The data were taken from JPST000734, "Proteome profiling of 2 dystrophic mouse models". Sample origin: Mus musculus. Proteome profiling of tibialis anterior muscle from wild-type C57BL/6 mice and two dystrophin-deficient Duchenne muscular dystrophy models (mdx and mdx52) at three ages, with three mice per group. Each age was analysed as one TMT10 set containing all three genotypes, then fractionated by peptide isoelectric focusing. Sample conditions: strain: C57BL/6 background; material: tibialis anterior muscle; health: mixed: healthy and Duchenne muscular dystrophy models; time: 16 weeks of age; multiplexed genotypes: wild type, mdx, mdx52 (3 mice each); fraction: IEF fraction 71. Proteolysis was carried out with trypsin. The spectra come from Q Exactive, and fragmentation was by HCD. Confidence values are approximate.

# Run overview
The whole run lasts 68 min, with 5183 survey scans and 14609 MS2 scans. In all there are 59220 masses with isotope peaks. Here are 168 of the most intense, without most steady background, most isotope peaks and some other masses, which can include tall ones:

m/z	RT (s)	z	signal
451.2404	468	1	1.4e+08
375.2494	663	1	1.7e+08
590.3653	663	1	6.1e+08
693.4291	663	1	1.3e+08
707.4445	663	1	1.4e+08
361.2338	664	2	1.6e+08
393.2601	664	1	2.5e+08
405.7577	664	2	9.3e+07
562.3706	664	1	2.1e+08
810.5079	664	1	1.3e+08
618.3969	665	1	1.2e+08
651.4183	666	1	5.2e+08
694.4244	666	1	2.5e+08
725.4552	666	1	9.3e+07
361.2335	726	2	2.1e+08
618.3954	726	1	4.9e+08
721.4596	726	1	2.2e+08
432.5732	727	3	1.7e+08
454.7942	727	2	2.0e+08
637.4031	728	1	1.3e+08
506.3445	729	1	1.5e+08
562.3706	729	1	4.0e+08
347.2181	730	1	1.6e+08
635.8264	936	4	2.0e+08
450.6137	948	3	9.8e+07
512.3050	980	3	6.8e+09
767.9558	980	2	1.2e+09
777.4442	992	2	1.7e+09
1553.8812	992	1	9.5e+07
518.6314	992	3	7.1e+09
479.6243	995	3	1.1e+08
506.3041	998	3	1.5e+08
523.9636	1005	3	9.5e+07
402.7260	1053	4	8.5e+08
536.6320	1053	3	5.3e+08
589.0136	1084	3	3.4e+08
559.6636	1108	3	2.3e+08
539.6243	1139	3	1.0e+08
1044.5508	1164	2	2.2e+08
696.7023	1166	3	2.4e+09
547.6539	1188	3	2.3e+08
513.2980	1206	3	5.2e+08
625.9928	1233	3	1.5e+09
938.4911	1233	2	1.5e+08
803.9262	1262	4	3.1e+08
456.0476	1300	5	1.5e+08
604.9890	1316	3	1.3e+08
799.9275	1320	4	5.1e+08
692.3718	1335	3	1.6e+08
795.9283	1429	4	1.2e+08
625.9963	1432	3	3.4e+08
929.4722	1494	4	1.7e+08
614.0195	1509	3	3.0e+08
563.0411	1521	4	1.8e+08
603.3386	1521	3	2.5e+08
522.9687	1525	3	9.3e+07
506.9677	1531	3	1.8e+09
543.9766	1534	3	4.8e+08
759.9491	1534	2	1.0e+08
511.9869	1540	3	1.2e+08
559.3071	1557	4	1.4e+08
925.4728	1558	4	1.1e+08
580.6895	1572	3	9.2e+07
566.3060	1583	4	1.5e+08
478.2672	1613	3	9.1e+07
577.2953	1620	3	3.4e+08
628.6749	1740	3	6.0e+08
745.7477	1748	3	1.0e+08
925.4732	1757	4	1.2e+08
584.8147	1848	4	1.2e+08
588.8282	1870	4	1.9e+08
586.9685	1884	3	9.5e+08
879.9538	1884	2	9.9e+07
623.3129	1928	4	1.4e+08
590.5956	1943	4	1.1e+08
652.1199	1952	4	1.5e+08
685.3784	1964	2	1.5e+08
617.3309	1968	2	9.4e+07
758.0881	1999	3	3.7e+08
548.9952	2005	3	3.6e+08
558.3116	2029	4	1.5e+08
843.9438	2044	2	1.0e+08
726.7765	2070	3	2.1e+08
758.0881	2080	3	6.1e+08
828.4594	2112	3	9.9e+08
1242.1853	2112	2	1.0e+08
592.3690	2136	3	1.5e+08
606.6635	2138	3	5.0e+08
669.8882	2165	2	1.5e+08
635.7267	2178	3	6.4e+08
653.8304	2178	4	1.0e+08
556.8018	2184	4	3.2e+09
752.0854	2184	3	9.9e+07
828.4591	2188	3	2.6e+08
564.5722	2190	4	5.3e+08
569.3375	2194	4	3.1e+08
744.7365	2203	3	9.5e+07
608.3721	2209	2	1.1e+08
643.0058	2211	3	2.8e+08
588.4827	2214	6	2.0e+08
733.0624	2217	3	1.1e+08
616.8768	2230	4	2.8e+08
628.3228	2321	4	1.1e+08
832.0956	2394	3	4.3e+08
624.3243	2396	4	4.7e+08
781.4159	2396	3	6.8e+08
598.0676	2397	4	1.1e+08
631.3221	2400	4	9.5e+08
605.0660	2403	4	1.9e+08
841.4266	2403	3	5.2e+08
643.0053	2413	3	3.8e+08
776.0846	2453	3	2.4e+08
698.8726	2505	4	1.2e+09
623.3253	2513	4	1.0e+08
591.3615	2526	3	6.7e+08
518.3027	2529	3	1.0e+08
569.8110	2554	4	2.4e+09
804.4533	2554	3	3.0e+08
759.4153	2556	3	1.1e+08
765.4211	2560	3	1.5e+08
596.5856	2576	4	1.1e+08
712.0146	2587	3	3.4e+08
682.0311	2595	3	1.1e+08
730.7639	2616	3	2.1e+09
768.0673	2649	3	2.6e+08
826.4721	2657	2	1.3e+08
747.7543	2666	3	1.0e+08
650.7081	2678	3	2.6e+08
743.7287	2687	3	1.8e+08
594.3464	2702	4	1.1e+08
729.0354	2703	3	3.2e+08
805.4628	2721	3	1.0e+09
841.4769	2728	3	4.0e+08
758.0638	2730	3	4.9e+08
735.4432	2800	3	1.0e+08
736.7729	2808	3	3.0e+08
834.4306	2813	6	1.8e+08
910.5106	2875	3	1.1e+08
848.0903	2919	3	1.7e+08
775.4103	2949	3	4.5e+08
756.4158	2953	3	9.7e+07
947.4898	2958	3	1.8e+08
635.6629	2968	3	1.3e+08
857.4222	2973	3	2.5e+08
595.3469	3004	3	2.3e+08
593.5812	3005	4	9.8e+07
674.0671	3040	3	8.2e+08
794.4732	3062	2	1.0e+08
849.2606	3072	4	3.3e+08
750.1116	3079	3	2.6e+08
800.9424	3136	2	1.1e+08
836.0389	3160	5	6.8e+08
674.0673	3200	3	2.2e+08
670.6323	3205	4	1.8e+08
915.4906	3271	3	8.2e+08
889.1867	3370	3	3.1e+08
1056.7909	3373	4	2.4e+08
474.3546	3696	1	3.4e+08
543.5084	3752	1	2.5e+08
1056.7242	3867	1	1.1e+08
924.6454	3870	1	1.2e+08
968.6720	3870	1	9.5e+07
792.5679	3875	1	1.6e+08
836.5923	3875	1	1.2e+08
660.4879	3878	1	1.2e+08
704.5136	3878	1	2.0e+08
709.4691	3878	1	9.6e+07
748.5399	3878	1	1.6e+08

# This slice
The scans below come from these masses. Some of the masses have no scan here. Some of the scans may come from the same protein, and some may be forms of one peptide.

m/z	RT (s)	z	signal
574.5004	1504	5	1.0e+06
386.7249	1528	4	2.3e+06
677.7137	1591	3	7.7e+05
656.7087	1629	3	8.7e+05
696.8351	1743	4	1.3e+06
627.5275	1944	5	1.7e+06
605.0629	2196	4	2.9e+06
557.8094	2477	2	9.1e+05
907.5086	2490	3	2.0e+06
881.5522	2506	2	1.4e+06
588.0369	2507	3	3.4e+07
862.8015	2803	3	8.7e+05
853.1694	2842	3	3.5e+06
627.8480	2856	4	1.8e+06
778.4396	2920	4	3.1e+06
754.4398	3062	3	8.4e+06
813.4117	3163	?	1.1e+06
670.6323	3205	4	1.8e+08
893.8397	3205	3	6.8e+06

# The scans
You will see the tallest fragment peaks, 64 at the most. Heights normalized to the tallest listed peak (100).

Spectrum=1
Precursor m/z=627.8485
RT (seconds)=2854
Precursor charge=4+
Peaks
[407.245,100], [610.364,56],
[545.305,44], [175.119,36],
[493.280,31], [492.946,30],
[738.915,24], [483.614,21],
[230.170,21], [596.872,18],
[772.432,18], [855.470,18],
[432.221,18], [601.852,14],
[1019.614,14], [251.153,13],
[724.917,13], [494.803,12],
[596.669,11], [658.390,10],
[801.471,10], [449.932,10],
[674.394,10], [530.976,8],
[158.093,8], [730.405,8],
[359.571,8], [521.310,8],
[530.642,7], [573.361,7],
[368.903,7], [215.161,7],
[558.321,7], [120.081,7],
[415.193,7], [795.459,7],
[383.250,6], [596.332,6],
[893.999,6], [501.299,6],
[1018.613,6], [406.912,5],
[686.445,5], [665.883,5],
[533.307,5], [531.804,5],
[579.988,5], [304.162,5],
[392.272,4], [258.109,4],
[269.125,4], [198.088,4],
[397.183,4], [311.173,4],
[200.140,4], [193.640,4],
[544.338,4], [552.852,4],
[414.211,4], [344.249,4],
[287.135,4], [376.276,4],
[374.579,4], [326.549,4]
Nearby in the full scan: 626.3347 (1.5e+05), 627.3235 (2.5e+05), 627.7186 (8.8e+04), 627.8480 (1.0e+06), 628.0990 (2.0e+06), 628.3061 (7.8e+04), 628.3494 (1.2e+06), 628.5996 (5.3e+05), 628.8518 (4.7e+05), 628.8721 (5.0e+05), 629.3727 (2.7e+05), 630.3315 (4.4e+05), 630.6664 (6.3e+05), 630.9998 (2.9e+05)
Matched peaks: y1 +R 175.119, y2 +E 304.162, y3 +Q 432.221, y4 +I 545.305, y5 +I 658.390, y6 +N 772.432, b1^2+ +[TMT6plex]-R 193.640, b2 +D 501.299, b2^2+ 251.153, b5^2+ +FK[TMT6plex]V 552.852, b5^3+ 368.903, b6^2+ +D 610.364, b6^3+ 407.245, b7^2+ +Q 674.394, b7^3+ 449.932, b8^2+ +E 738.915, b8^3+ 492.946, b9^2+ +I 795.459, b9^3+ 530.642, y1-NH3 158.093, y2-NH3 287.135, y3-H2O 414.211, y3-NH3 415.193, y7-CH4SO 855.470, b4-NH3^2+ 494.803, b5-NH3^2+ 544.338, b6-NH3^2+ 601.852, b7-NH3^2+ 665.883, b8-NH3^2+ 730.405, internal QE 258.109, F immonium 120.081, cleaved tag 230.170, b8^3+ isotope 493.280, b9^3+ isotope 530.976
ID: [TMT6plex]-RDFK[TMT6plex]VDQEIM[Oxidation]NIIQER
Match confidence: 0.99
Other candidates: nothing close

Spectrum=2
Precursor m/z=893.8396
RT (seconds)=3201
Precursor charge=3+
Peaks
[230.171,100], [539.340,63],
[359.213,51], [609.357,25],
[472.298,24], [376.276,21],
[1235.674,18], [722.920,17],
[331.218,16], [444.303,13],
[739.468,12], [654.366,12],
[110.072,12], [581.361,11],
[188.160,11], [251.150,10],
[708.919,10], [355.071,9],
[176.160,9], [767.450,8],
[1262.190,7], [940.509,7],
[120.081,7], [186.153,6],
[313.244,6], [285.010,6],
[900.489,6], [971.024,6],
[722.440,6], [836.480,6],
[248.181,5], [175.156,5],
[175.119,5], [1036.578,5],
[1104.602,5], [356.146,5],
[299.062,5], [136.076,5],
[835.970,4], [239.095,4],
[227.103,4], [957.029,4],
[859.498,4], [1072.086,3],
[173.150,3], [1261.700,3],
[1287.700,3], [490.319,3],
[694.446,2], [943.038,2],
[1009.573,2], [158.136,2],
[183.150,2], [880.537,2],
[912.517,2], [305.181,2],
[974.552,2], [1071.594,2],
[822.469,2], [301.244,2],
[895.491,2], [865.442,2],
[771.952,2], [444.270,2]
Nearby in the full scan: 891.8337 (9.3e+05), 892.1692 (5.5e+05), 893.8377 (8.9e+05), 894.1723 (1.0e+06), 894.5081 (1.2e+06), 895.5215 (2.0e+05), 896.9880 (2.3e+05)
Matched peaks: y1 +K[TMT6plex] 376.276, y2 +Y 539.340, y3 +D 654.366, y4 +I 767.450, y5 +L 880.537, y6 +E 1009.573, y8 +PE 1235.674, y13^2+ 1104.602, b1 +[TMT6plex]-E 359.213, b2 +I 472.298, b3 +H 609.357, b3^2+ 305.181, b4 +L 722.440, b5 +W[Dioxidation] 940.509, b7^2+ +FK[TMT6plex] 722.920, b9^2+ +PE 835.970, b10^2+ +E 900.489, b11^2+ +L 957.029, y11-NH3^2+ 971.024, a1 331.218, a2 444.303, a3 581.361, a4 694.446, a5 912.517, internal PE 227.103, internal IH 251.150, internal PEE 356.146, H immonium 110.072, F immonium 120.081, Y immonium 136.076, cleaved tag 230.171
ID: [TMT6plex]-EIHLW[Dioxidation]FK[TMT6plex]PEELIDYK[TMT6plex]
Match confidence: 0.90
Other candidates: nothing close

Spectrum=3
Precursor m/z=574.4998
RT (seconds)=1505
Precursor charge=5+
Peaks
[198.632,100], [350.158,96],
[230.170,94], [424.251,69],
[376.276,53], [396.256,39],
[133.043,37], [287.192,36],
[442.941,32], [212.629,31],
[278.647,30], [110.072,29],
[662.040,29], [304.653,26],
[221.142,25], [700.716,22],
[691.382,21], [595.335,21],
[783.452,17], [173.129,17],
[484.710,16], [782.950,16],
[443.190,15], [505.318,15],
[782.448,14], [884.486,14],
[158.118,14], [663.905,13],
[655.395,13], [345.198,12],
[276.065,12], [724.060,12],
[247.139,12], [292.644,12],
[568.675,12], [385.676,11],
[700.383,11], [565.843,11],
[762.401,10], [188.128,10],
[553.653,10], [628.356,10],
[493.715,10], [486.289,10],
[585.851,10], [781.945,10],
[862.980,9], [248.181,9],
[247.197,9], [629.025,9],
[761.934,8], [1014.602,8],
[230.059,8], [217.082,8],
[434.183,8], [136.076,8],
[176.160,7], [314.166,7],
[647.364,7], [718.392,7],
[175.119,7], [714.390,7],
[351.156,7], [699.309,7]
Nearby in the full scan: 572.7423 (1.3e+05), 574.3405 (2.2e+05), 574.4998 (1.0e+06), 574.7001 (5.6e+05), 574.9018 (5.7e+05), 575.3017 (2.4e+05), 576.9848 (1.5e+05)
Matched peaks: y1 +K[TMT6plex] 376.276, y2 +E 505.318, y4 +GE 691.382, y7 +PLL 1014.602, y8^2+ +R 585.851, y9^2+ +R 663.905, y9^3+ 442.941, y14^3+ 595.335, y15^3+ +V 628.356, y16^3+ +T 662.040, y17^3+ +D 700.383, y18^3+ +A 724.060, y19^3+ +D 762.401, b1 +[TMT6plex]-G 287.192, b2 +H 424.251, b2^2+ 212.629, b3^2+ +C[Carbamidomethyl] 292.644, b4 +D 699.309, b4^2+ 350.158, b5^2+ +A 385.676, b6^2+ +D 443.190, b7^2+ +T 493.715, y9-NH3^2+ 655.395, b6-H2O^2+ 434.183, b7-H2O^2+ 484.710, a2 396.256, internal DT 217.082, internal C[Carbamidomethyl]D 276.065, H immonium 110.072, C(cam) immonium 133.043, cleaved tag 230.170, y17^3+ isotope 700.716
ID: [TMT6plex]-GHC[Carbamidomethyl]DADTVSGTPDRRPLLGEEK[TMT6plex]
Match confidence: 0.99
Other candidates: nothing close

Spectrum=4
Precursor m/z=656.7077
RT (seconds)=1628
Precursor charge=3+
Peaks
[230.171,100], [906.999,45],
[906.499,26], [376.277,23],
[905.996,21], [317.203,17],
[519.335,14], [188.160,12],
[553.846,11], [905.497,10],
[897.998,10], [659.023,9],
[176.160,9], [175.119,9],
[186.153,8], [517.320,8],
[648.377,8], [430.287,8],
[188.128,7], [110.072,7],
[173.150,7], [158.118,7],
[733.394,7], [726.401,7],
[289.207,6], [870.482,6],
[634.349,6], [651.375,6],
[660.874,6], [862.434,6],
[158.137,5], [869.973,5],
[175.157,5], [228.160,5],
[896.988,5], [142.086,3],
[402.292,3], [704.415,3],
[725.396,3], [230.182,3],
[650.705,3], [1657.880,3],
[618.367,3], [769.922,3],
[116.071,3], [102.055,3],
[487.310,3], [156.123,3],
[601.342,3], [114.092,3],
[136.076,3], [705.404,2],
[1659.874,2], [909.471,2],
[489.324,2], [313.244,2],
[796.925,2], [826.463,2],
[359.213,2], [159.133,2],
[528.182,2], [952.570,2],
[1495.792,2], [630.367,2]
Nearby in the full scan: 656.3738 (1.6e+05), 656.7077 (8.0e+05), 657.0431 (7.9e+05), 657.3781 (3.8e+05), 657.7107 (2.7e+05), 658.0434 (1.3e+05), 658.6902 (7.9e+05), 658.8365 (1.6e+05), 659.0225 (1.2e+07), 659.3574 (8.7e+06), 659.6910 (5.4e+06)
Matched peaks: y1 +K[TMT6plex] 376.277, y2 +E[Methyl] 519.335, y3 +E 648.377, y5^2+ +TK[TMT6plex] 553.846, y6^2+ +E 618.367, y8^2+ +SE 726.401, y9^2+ +S 769.922, y10^2+ +L 826.463, b1 +[TMT6plex]-S 317.203, b2 +L 430.287, b3 +S 517.320, b5 +SE 733.394, b6 +E 862.434, b8^2+ +TK[TMT6plex] 660.874, b9^2+ +E 725.396, b10^2+ +E[Methyl] 796.925, y3-H2O 630.367, a1 289.207, a2 402.292, a3 489.324, a5 705.404, precursor-H2O^3+ 650.705, E immonium 102.055, cleaved tag 230.171
ID: [TMT6plex]-SLSSEETK[TMT6plex]EE[Methyl]K[TMT6plex]
Match confidence: 0.90
Other candidates: nothing close

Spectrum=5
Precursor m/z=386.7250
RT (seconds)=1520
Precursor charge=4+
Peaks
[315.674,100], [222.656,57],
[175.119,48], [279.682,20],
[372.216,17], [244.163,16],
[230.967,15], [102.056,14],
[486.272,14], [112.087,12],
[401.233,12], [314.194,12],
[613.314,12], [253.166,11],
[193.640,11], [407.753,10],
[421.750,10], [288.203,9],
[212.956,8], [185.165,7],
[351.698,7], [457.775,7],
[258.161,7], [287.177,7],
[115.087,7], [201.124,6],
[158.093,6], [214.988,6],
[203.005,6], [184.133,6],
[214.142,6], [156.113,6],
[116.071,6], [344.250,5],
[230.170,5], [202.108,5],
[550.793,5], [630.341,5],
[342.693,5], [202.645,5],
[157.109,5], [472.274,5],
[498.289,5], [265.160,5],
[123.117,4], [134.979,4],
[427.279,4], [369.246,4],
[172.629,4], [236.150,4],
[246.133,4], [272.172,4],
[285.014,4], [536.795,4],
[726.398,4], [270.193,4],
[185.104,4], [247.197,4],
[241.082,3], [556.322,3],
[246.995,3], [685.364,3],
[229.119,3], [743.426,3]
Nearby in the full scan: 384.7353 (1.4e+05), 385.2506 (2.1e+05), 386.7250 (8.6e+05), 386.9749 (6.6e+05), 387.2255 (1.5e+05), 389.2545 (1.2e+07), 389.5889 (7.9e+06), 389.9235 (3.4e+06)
Matched peaks: y1 +R 175.119, y3^2+ +IR 222.656, y4^2+ +E 287.177, y5^2+ +E 351.698, y6^2+ +V 401.233, y7^2+ +L 457.775, b1^2+ +[TMT6plex]-R 193.640, b2^2+ +E 258.161, b3 +D 630.341, b3^2+ 315.674, b4 +L 743.426, b4^2+ 372.216, b5^2+ +V 421.750, b6^2+ +E 486.272, b7^2+ +E 550.793, y1-H2O 157.109, y1-NH3 158.093, y2-NH3 314.194, y3-NH3 427.279, y3-NH3^2+ 214.142, y4-NH3 556.322, y5-NH3 685.364, y5-H2O^2+ 342.693, b2-NH3 498.289, b3-NH3 613.314, b4-NH3 726.398, internal DL-CO 201.124, internal DL 229.119, internal IR 270.193, E immonium 102.056, R-NH3 immonium 112.087, cleaved tag 230.170
ID: [TMT6plex]-REDLVEEIRR
Match confidence: 0.99
Other candidates: nothing close

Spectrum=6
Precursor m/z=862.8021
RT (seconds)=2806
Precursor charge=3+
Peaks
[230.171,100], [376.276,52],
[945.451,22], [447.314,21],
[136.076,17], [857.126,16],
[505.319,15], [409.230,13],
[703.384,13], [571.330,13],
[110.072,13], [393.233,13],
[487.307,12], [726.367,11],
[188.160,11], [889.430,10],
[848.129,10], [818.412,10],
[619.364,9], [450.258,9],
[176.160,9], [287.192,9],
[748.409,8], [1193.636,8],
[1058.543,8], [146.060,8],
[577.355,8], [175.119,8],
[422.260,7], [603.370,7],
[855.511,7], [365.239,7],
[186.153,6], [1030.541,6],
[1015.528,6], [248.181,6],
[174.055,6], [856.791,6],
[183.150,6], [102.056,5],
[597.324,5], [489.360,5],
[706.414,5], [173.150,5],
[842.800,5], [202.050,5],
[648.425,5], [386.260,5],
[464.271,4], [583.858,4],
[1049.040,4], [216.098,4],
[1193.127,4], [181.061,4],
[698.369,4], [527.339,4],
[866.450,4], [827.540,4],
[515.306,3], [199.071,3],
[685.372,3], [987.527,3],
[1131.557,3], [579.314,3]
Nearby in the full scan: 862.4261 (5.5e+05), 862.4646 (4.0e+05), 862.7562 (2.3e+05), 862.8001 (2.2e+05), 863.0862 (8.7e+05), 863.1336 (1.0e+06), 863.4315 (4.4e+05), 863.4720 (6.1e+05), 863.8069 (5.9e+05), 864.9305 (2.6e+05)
Matched peaks: y1 +K[TMT6plex] 376.276, y2 +A 447.314, b1 +[TMT6plex]-G 287.192, b2 +Y 450.258, b3 +F 597.324, b4 +E 726.367, b5 +Y 889.430, b7 +IE 1131.557, b3-H2O 579.314, a2 422.260, a4 698.369, precursor-NH3^3+ 856.791, E immonium 102.056, Y immonium 136.076, cleaved tag 230.171, precursor-NH3^3+ isotope 857.126
ID: [TMT6plex]-GYFEYIEEDK[TMT6plex]YSRAK[TMT6plex] at M+1
Match confidence: 0.60
Other candidates: [TMT6plex]-GYFEYIEEN[Deamidated]K[TMT6plex]YSRAK[TMT6plex] at M+1 (0.25)

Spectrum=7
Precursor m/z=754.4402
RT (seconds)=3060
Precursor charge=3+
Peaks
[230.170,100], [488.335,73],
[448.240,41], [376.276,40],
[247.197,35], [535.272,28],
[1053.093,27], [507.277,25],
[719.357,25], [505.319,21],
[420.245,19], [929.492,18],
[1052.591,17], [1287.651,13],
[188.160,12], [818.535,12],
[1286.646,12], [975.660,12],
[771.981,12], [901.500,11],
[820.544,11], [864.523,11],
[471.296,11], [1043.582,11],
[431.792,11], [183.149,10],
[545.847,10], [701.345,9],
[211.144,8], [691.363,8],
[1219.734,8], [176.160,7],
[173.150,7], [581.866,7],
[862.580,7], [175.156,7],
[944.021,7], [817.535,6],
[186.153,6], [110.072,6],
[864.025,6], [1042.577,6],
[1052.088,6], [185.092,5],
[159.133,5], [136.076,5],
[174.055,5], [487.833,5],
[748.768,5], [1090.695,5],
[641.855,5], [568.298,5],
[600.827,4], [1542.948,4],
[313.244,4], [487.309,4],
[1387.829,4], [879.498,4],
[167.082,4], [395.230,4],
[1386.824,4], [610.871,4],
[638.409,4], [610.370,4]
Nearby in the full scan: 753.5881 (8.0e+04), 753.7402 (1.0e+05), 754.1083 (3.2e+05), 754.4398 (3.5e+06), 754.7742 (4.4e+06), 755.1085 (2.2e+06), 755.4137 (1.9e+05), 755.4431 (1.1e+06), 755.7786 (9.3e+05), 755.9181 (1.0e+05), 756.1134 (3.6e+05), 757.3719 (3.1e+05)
Matched peaks: y1 +K[TMT6plex] 376.276, y2 +E 505.319, y3 +K[TMT6plex] 862.580, y3^2+ 431.792, y4 +L 975.660, y4^2+ 488.335, y5 +D 1090.695, y5^2+ 545.847, y6 +E 1219.734, y6^2+ 610.370, y9 +PLI 1542.948, y9^2+ 771.981, y11^2+ +PS 864.025, b1 +[TMT6plex]-W[Dioxidation] 448.240, b2 +S 535.272, b4 +PS 719.357, b6 +PL 929.492, b7 +I 1042.577, b9 +ED 1286.646, y2-H2O 487.309, b4-H2O 701.345, a1 420.245, a2 507.277, a4 691.363, a6 901.500, precursor-NH3^3+ 748.768, internal SP-H2O 167.082, internal PL-CO 183.149, internal SP 185.092, internal PL 211.144, internal PSPL 395.230, internal PLIED 568.298, cleaved tag 230.170, y6^2+ isotope 610.871, y11^2+ isotope 864.523, b9 isotope 1287.651
ID: [TMT6plex]-W[Dioxidation]SPSPLIEDLK[TMT6plex]EK[TMT6plex]
Match confidence: 0.90
Other candidates: nothing close

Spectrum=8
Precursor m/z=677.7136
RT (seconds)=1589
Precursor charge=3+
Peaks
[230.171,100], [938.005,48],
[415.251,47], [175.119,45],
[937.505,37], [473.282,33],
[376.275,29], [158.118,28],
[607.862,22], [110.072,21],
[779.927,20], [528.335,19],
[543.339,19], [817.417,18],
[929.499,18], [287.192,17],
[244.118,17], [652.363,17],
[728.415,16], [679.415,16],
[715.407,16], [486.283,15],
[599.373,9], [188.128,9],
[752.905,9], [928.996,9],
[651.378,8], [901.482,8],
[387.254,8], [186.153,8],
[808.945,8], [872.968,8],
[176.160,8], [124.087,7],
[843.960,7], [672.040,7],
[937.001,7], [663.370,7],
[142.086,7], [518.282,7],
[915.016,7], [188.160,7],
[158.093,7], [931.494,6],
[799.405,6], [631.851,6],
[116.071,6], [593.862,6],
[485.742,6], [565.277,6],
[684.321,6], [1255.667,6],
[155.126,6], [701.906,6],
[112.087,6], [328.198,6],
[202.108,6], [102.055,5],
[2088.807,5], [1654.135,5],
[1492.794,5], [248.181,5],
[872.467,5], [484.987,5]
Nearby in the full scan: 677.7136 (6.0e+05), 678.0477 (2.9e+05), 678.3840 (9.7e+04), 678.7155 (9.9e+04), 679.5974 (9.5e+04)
Matched peaks: y1 +R 175.119, y4 +QGL 473.282, y7 +SQE 817.417, y9^2+ +K[TMT6plex]E 652.363, y12^2+ +LAE 808.945, y13^2+ +Q 872.968, b1 +[TMT6plex]-G 287.192, b2 +Q 415.251, b3 +L 528.335, b4 +A 599.373, b5 +E 728.415, b6^2+ +K[TMT6plex] 543.339, b7^2+ +E 607.862, b8^2+ +S 651.378, b9^2+ +Q 715.407, b10^2+ +E 779.927, b11^2+ +Q 843.960, b12^2+ +G 872.467, y1-NH3 158.093, y3-NH3 328.198, y7-H2O 799.405, a2 387.254, precursor-NH3^3+ 672.040, E immonium 102.055, R-NH3 immonium 112.087, cleaved tag 230.171
ID: [TMT6plex]-GQLAEK[TMT6plex]ESQEQGLR
Match confidence: 0.99
Other candidates: nothing close

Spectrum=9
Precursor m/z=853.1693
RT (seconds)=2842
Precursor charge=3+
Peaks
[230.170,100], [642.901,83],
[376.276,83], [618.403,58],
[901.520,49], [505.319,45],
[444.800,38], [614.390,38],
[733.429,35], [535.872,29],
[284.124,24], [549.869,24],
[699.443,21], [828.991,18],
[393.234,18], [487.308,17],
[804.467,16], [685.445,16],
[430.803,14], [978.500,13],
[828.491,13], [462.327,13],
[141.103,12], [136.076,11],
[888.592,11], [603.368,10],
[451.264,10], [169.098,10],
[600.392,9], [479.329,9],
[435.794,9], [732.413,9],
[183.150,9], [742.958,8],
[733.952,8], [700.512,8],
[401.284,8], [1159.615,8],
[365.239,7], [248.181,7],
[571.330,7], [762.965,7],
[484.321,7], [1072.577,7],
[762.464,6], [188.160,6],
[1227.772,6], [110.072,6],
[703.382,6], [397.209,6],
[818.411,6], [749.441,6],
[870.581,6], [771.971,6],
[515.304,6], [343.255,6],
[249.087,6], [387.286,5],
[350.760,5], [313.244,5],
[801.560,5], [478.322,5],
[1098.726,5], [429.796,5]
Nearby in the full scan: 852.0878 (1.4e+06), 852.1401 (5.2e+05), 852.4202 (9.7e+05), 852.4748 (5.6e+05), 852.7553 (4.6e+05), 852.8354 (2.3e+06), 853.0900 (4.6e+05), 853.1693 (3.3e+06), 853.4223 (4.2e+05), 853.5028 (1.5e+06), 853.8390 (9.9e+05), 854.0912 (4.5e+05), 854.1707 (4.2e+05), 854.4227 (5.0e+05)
Matched peaks: y1 +K[TMT6plex] 376.276, y2 +E 505.319, y3 +L 618.403, y4 +D 733.429, y5 +A 804.467, y6 +P 901.520, y6^2+ 451.264, y8 +GN 1072.577, y9 +S 1159.615, b1 +[TMT6plex]-L 343.255, b2 +K[TMT6plex] 700.512, b2^2+ 350.760, b3 +T 801.560, b3^2+ 401.284, b4 +S 888.592, b4^2+ 444.800, b6 +PI 1098.726, b6^2+ 549.869, b7 +E 1227.772, b7^2+ 614.390, b8^2+ +G 642.901, b9^2+ +L 699.443, b10^2+ +S 742.958, b12^2+ +GN 828.491, y2-H2O 487.308, y3-H2O 600.392, b4-H2O 870.581, b4-H2O^2+ 435.794, b5-H2O^2+ 484.321, b10-H2O^2+ 733.952, b11-H2O^2+ 762.464, internal PA-CO 141.103, internal PA 169.098, internal PAD 284.124, internal PIEG 397.209, cleaved tag 230.170, b11-H2O^2+ isotope 762.965, b12^2+ isotope 828.991
ID: [TMT6plex]-LK[TMT6plex]TSPIEGLSGNPADLEK[TMT6plex] at M+1
Match confidence: 0.99
Other candidates: nothing close

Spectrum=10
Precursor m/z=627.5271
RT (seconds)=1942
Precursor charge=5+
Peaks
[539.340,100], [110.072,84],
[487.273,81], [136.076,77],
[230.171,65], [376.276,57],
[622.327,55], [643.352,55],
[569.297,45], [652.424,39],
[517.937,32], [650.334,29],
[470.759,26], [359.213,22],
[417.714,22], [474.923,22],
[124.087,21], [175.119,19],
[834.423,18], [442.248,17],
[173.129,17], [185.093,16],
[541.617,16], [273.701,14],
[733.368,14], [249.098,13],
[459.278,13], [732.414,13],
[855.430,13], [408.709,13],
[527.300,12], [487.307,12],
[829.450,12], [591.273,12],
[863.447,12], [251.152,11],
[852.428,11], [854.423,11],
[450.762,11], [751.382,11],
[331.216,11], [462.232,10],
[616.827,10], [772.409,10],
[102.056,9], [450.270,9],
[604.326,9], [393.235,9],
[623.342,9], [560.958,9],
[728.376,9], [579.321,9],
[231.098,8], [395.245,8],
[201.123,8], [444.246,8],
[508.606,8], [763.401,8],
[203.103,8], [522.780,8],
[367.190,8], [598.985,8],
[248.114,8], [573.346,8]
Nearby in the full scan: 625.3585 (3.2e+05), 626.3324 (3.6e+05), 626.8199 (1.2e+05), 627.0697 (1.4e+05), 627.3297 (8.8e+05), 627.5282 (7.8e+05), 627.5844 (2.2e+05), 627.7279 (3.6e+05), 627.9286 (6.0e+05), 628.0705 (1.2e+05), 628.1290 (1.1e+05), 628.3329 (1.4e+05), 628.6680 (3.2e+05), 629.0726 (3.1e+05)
Matched peaks: y1 +K[TMT6plex] 376.276, y2 +Y 539.340, y3 +I 652.424, y4^2+ +H 395.245, y5^2+ +Q 459.278, y10^2+ 772.409, b1 +[TMT6plex]-E 359.213, b2 +Q 487.273, b3 +Y 650.334, b4 +T 751.382, b5 +T 852.428, y5-NH3^2+ 450.762, y10-H2O^2+ 763.401, b4-H2O 733.368, b5-H2O 834.423, a1 331.216, internal TV-CO 173.129, internal TT-H2O 185.093, internal TV 201.123, internal TT 203.103, internal TE 231.098, internal HI 251.152, E immonium 102.056, H immonium 110.072, Y immonium 136.076, cleaved tag 230.171
ID: [TMT6plex]-EQYTTVTEGTHIERPEN[Deamidated]QHIYK[TMT6plex] at M+1
Match confidence: 0.75
Other candidates: [TMT6plex]-EQYTTVTEGTHIERPENQ[Deamidated]HIYK[TMT6plex] at M+1 (0.10)

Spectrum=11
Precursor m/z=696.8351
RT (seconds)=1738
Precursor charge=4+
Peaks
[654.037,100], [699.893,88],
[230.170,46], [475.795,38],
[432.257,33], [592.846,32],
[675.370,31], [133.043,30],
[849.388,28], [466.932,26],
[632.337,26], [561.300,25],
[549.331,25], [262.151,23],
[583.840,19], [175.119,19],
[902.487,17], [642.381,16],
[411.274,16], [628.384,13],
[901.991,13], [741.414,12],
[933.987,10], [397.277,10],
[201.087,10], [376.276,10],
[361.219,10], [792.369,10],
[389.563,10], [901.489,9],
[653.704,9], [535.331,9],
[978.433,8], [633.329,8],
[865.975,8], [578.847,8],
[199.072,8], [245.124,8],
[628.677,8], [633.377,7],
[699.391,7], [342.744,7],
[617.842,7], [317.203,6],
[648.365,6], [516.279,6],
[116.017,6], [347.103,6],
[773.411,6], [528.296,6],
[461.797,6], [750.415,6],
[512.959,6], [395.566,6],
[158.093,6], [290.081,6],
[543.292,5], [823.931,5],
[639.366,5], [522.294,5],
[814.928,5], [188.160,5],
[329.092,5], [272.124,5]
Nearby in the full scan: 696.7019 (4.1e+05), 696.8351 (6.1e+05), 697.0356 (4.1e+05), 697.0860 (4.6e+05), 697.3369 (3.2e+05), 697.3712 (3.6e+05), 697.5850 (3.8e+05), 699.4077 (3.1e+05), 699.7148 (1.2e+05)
Matched peaks: y1 +R 175.119, y2 +S 262.151, y3 +V 361.219, y4 +A 432.257, y5 +E 561.300, y6 +A 632.337, y7 +C[Carbamidomethyl] 792.369, y8 +G 849.388, y9 +E 978.433, b2^2+ +[TMT6plex]-PK[TMT6plex] 342.744, b3^2+ +H 411.274, b4^2+ +E 475.795, b5^2+ +F 549.331, b6^2+ +S 592.846, b6^3+ 395.566, b7^2+ +V 642.381, b8^2+ +D 699.893, b8^3+ 466.932, b9^2+ +M[Oxidation] 773.411, b10^2+ +T 823.931, y1-NH3 158.093, y2-NH3 245.124, y5-H2O 543.292, b6-H2O^2+ 583.840, b7-H2O^2+ 633.377, b10-H2O^2+ 814.928, internal AE 201.087, internal AEA 272.124, internal C[Carbamidomethyl]E 290.081, internal C[Carbamidomethyl]EG-H2O 329.092, internal C[Carbamidomethyl]EG 347.103, C(cam) immonium 133.043, cleaved tag 230.170
ID: [TMT6plex]-PK[TMT6plex]HEFSVDM[Oxidation]TC[Carbamidomethyl]EGC[Carbamidomethyl]AEAVSR
Match confidence: 0.99
Other candidates: nothing close

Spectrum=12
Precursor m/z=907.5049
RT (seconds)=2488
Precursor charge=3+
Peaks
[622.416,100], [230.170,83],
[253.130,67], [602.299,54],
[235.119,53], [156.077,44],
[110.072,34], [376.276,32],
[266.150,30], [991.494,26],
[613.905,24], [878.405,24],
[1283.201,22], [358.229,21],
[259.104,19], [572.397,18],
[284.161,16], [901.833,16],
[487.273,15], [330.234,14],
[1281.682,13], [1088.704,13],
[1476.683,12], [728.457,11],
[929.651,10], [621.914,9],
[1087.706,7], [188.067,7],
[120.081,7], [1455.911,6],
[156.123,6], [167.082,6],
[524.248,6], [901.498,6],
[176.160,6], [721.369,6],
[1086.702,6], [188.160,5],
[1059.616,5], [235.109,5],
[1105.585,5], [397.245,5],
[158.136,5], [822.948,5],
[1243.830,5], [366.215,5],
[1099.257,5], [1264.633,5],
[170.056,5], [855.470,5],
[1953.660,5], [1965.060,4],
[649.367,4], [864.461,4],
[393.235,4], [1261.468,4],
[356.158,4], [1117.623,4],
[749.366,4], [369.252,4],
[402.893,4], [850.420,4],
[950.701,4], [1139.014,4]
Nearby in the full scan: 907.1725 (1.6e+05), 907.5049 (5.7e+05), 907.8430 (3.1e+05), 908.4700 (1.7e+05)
Matched peaks: y1 +K[TMT6plex] 376.276, y3 +PV 572.397, y4 +K[TMT6plex] 929.651, y7 +GTR 1243.830, y7^2+ 622.416, y9 +PD 1455.911, y9^2+ 728.457, y14^2+ 1059.616, b1 +[TMT6plex]-Q 358.229, b2 +E 487.273, b3 +D 602.299, b4 +F 749.366, b5 +E 878.405, b6 +L 991.494, b10 1476.683, y7-NH3^2+ 613.905, a1 330.234, a4 721.369, a5 850.420, precursor-NH3^3+ 901.498, F immonium 120.081, cleaved tag 230.170, precursor-NH3^3+ isotope 901.833
ID: [TMT6plex]-QEDFELLC[Carbamidomethyl]PDGTRK[TMT6plex]PVK[TMT6plex] at M+1
Match confidence: 0.90
Other candidates: nothing close

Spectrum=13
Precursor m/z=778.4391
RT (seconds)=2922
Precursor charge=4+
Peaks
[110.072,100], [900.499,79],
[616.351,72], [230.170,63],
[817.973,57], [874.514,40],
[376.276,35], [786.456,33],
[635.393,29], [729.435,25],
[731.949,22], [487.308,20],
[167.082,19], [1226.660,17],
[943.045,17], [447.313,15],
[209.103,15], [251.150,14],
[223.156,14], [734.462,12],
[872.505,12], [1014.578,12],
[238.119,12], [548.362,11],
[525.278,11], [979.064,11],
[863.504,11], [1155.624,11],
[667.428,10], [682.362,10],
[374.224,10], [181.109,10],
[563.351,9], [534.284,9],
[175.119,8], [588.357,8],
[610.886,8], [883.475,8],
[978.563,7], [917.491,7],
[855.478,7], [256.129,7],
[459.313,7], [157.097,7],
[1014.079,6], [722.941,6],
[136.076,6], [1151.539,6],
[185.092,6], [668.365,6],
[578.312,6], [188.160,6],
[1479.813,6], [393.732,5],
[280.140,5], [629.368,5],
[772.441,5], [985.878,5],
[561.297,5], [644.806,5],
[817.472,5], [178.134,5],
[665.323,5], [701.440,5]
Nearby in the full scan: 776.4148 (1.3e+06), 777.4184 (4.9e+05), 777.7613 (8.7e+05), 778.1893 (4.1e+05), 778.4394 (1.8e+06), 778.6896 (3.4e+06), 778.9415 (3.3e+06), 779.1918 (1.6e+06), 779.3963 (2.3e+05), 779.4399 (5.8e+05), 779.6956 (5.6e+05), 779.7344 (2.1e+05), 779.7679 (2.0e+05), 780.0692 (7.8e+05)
Matched peaks: y1 +K[TMT6plex] 376.276, y2 +A 447.313, y3 +T 548.362, y4 +S 635.393, y5 +V 734.462, y6 +E 863.504, y7^2+ +K[TMT6plex] 610.886, y8^2+ +L 667.428, y9^2+ +E 731.949, y11^2+ +GD 817.973, y12^2+ +L 874.514, y13^2+ +H 943.045, y14^2+ +A 978.563, y15^2+ +A 1014.079, b2 +[TMT6plex]-GS 374.224, b3 +L 487.308, b4 +E 616.351, b5 +L 729.435, b6 +G 786.456, b7 +N 900.499, b10 +PSA 1155.624, b11 +A 1226.660, b12^2+ +H 682.362, y9-H2O^2+ 722.941, b7-NH3 883.475, a3 459.313, a4 588.357, a5 701.440, a7 872.505, internal PS-CO 157.097, internal PS-H2O 167.082, internal AH-CO 181.109, internal PS 185.092, internal AH 209.103, internal HL-CO 223.156, internal PSA-H2O 238.119, internal HL 251.150, internal PSA 256.129, internal AAH 280.140, H immonium 110.072, cleaved tag 230.170, y14^2+ isotope 979.064, y15^2+ isotope 1014.578
ID: [TMT6plex]-GSLELGNPSAAHLGDELK[TMT6plex]EVSTAK[TMT6plex]
Match confidence: 0.99
Other candidates: nothing close

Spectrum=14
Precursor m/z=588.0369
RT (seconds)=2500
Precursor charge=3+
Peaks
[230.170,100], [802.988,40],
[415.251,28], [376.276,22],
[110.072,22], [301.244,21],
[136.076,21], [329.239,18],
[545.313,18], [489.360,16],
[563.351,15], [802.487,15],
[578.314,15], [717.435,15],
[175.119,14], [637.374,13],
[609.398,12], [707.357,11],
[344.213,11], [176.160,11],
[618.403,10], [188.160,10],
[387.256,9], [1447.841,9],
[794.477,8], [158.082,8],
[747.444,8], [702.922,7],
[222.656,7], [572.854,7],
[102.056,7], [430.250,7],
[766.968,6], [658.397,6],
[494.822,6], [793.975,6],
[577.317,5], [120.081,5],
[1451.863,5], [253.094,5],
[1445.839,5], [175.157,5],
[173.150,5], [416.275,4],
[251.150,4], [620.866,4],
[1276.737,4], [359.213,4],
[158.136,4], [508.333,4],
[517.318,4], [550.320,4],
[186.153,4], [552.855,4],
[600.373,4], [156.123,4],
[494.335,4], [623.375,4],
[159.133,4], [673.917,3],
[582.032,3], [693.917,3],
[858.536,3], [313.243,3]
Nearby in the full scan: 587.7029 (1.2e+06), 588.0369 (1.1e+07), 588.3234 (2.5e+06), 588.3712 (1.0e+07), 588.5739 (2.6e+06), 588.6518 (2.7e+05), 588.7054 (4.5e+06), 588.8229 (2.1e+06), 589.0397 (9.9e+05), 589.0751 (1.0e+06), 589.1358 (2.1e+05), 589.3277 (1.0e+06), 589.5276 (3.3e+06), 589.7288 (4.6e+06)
Matched peaks: y1 +K[TMT6plex] 376.276, y2 +L 489.360, y3 +E 618.403, y4 +E 747.444, y5^2+ +K[TMT6plex] 552.855, y6^2+ +L 609.398, y7^2+ +E 673.917, y8^2+ +S 717.435, b1 +[TMT6plex]-V 329.239, b2 +S 416.275, b3 +E 545.313, b4 +L 658.397, b5^2+ +K[TMT6plex] 508.333, b6^2+ +E 572.854, b7^2+ +E 637.374, b8^2+ +L 693.917, a1 301.244, a3 517.318, precursor-H2O^3+ 582.032, E immonium 102.056, cleaved tag 230.170
ID: [TMT6plex]-VSELK[TMT6plex]EELK[TMT6plex]
Match confidence: 0.99
Other candidates: nothing close

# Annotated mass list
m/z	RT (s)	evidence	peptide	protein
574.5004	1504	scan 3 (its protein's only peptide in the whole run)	[TMT6plex]-GHC[Carbamidomethyl]DADTVSGTPDRRPLLGEEK[TMT6plex]	Tspyl1 (rests on one peptide)
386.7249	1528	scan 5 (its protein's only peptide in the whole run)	[TMT6plex]-REDLVEEIRR	Hars1 (rests on one peptide)
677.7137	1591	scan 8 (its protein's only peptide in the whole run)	[TMT6plex]-GQLAEK[TMT6plex]ESQEQGLR	Hip1r (rests on one peptide)
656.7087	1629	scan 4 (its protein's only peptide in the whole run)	[TMT6plex]-SLSSEETK[TMT6plex]EE[Methyl]K[TMT6plex]	Sra1 (rests on one peptide)
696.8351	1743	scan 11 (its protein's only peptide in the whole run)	[TMT6plex]-PK[TMT6plex]HEFSVDM[Oxidation]TC[Carbamidomethyl]EGC[Carbamidomethyl]AEAVSR	Atox1 (rests on one peptide)
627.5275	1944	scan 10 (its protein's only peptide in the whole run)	[TMT6plex]-EQYTTVTEGTHIERPEN[Deamidated]QHIYK[TMT6plex] at M+1 (uncertain)	Sgcg (rests on one peptide)
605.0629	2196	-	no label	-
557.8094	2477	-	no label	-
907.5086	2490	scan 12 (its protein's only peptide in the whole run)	[TMT6plex]-QEDFELLC[Carbamidomethyl]PDGTRK[TMT6plex]PVK[TMT6plex] at M+1	Tf (rests on one peptide)
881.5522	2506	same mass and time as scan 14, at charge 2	[TMT6plex]-VSELK[TMT6plex]EELK[TMT6plex]	Hnrnpu
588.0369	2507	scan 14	[TMT6plex]-VSELK[TMT6plex]EELK[TMT6plex]	Hnrnpu
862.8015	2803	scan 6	[TMT6plex]-GYFEYIEEDK[TMT6plex]YSRAK[TMT6plex] at M+1 (uncertain)	-
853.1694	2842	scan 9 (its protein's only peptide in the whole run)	[TMT6plex]-LK[TMT6plex]TSPIEGLSGNPADLEK[TMT6plex] at M+1	Atp2b4 (rests on one peptide)
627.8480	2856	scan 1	[TMT6plex]-RDFK[TMT6plex]VDQEIM[Oxidation]NIIQER	Ndufb10
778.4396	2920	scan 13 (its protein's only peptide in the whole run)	[TMT6plex]-GSLELGNPSAAHLGDELK[TMT6plex]EVSTAK[TMT6plex]	Svil (rests on one peptide)
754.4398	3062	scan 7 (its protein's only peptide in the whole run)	[TMT6plex]-W[Dioxidation]SPSPLIEDLK[TMT6plex]EK[TMT6plex]	Acad10 (rests on one peptide)
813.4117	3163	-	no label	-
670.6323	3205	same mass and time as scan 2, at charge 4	[TMT6plex]-EIHLW[Dioxidation]FK[TMT6plex]PEELIDYK[TMT6plex]	Nme1nme2
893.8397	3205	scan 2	[TMT6plex]-EIHLW[Dioxidation]FK[TMT6plex]PEELIDYK[TMT6plex]	Nme1nme2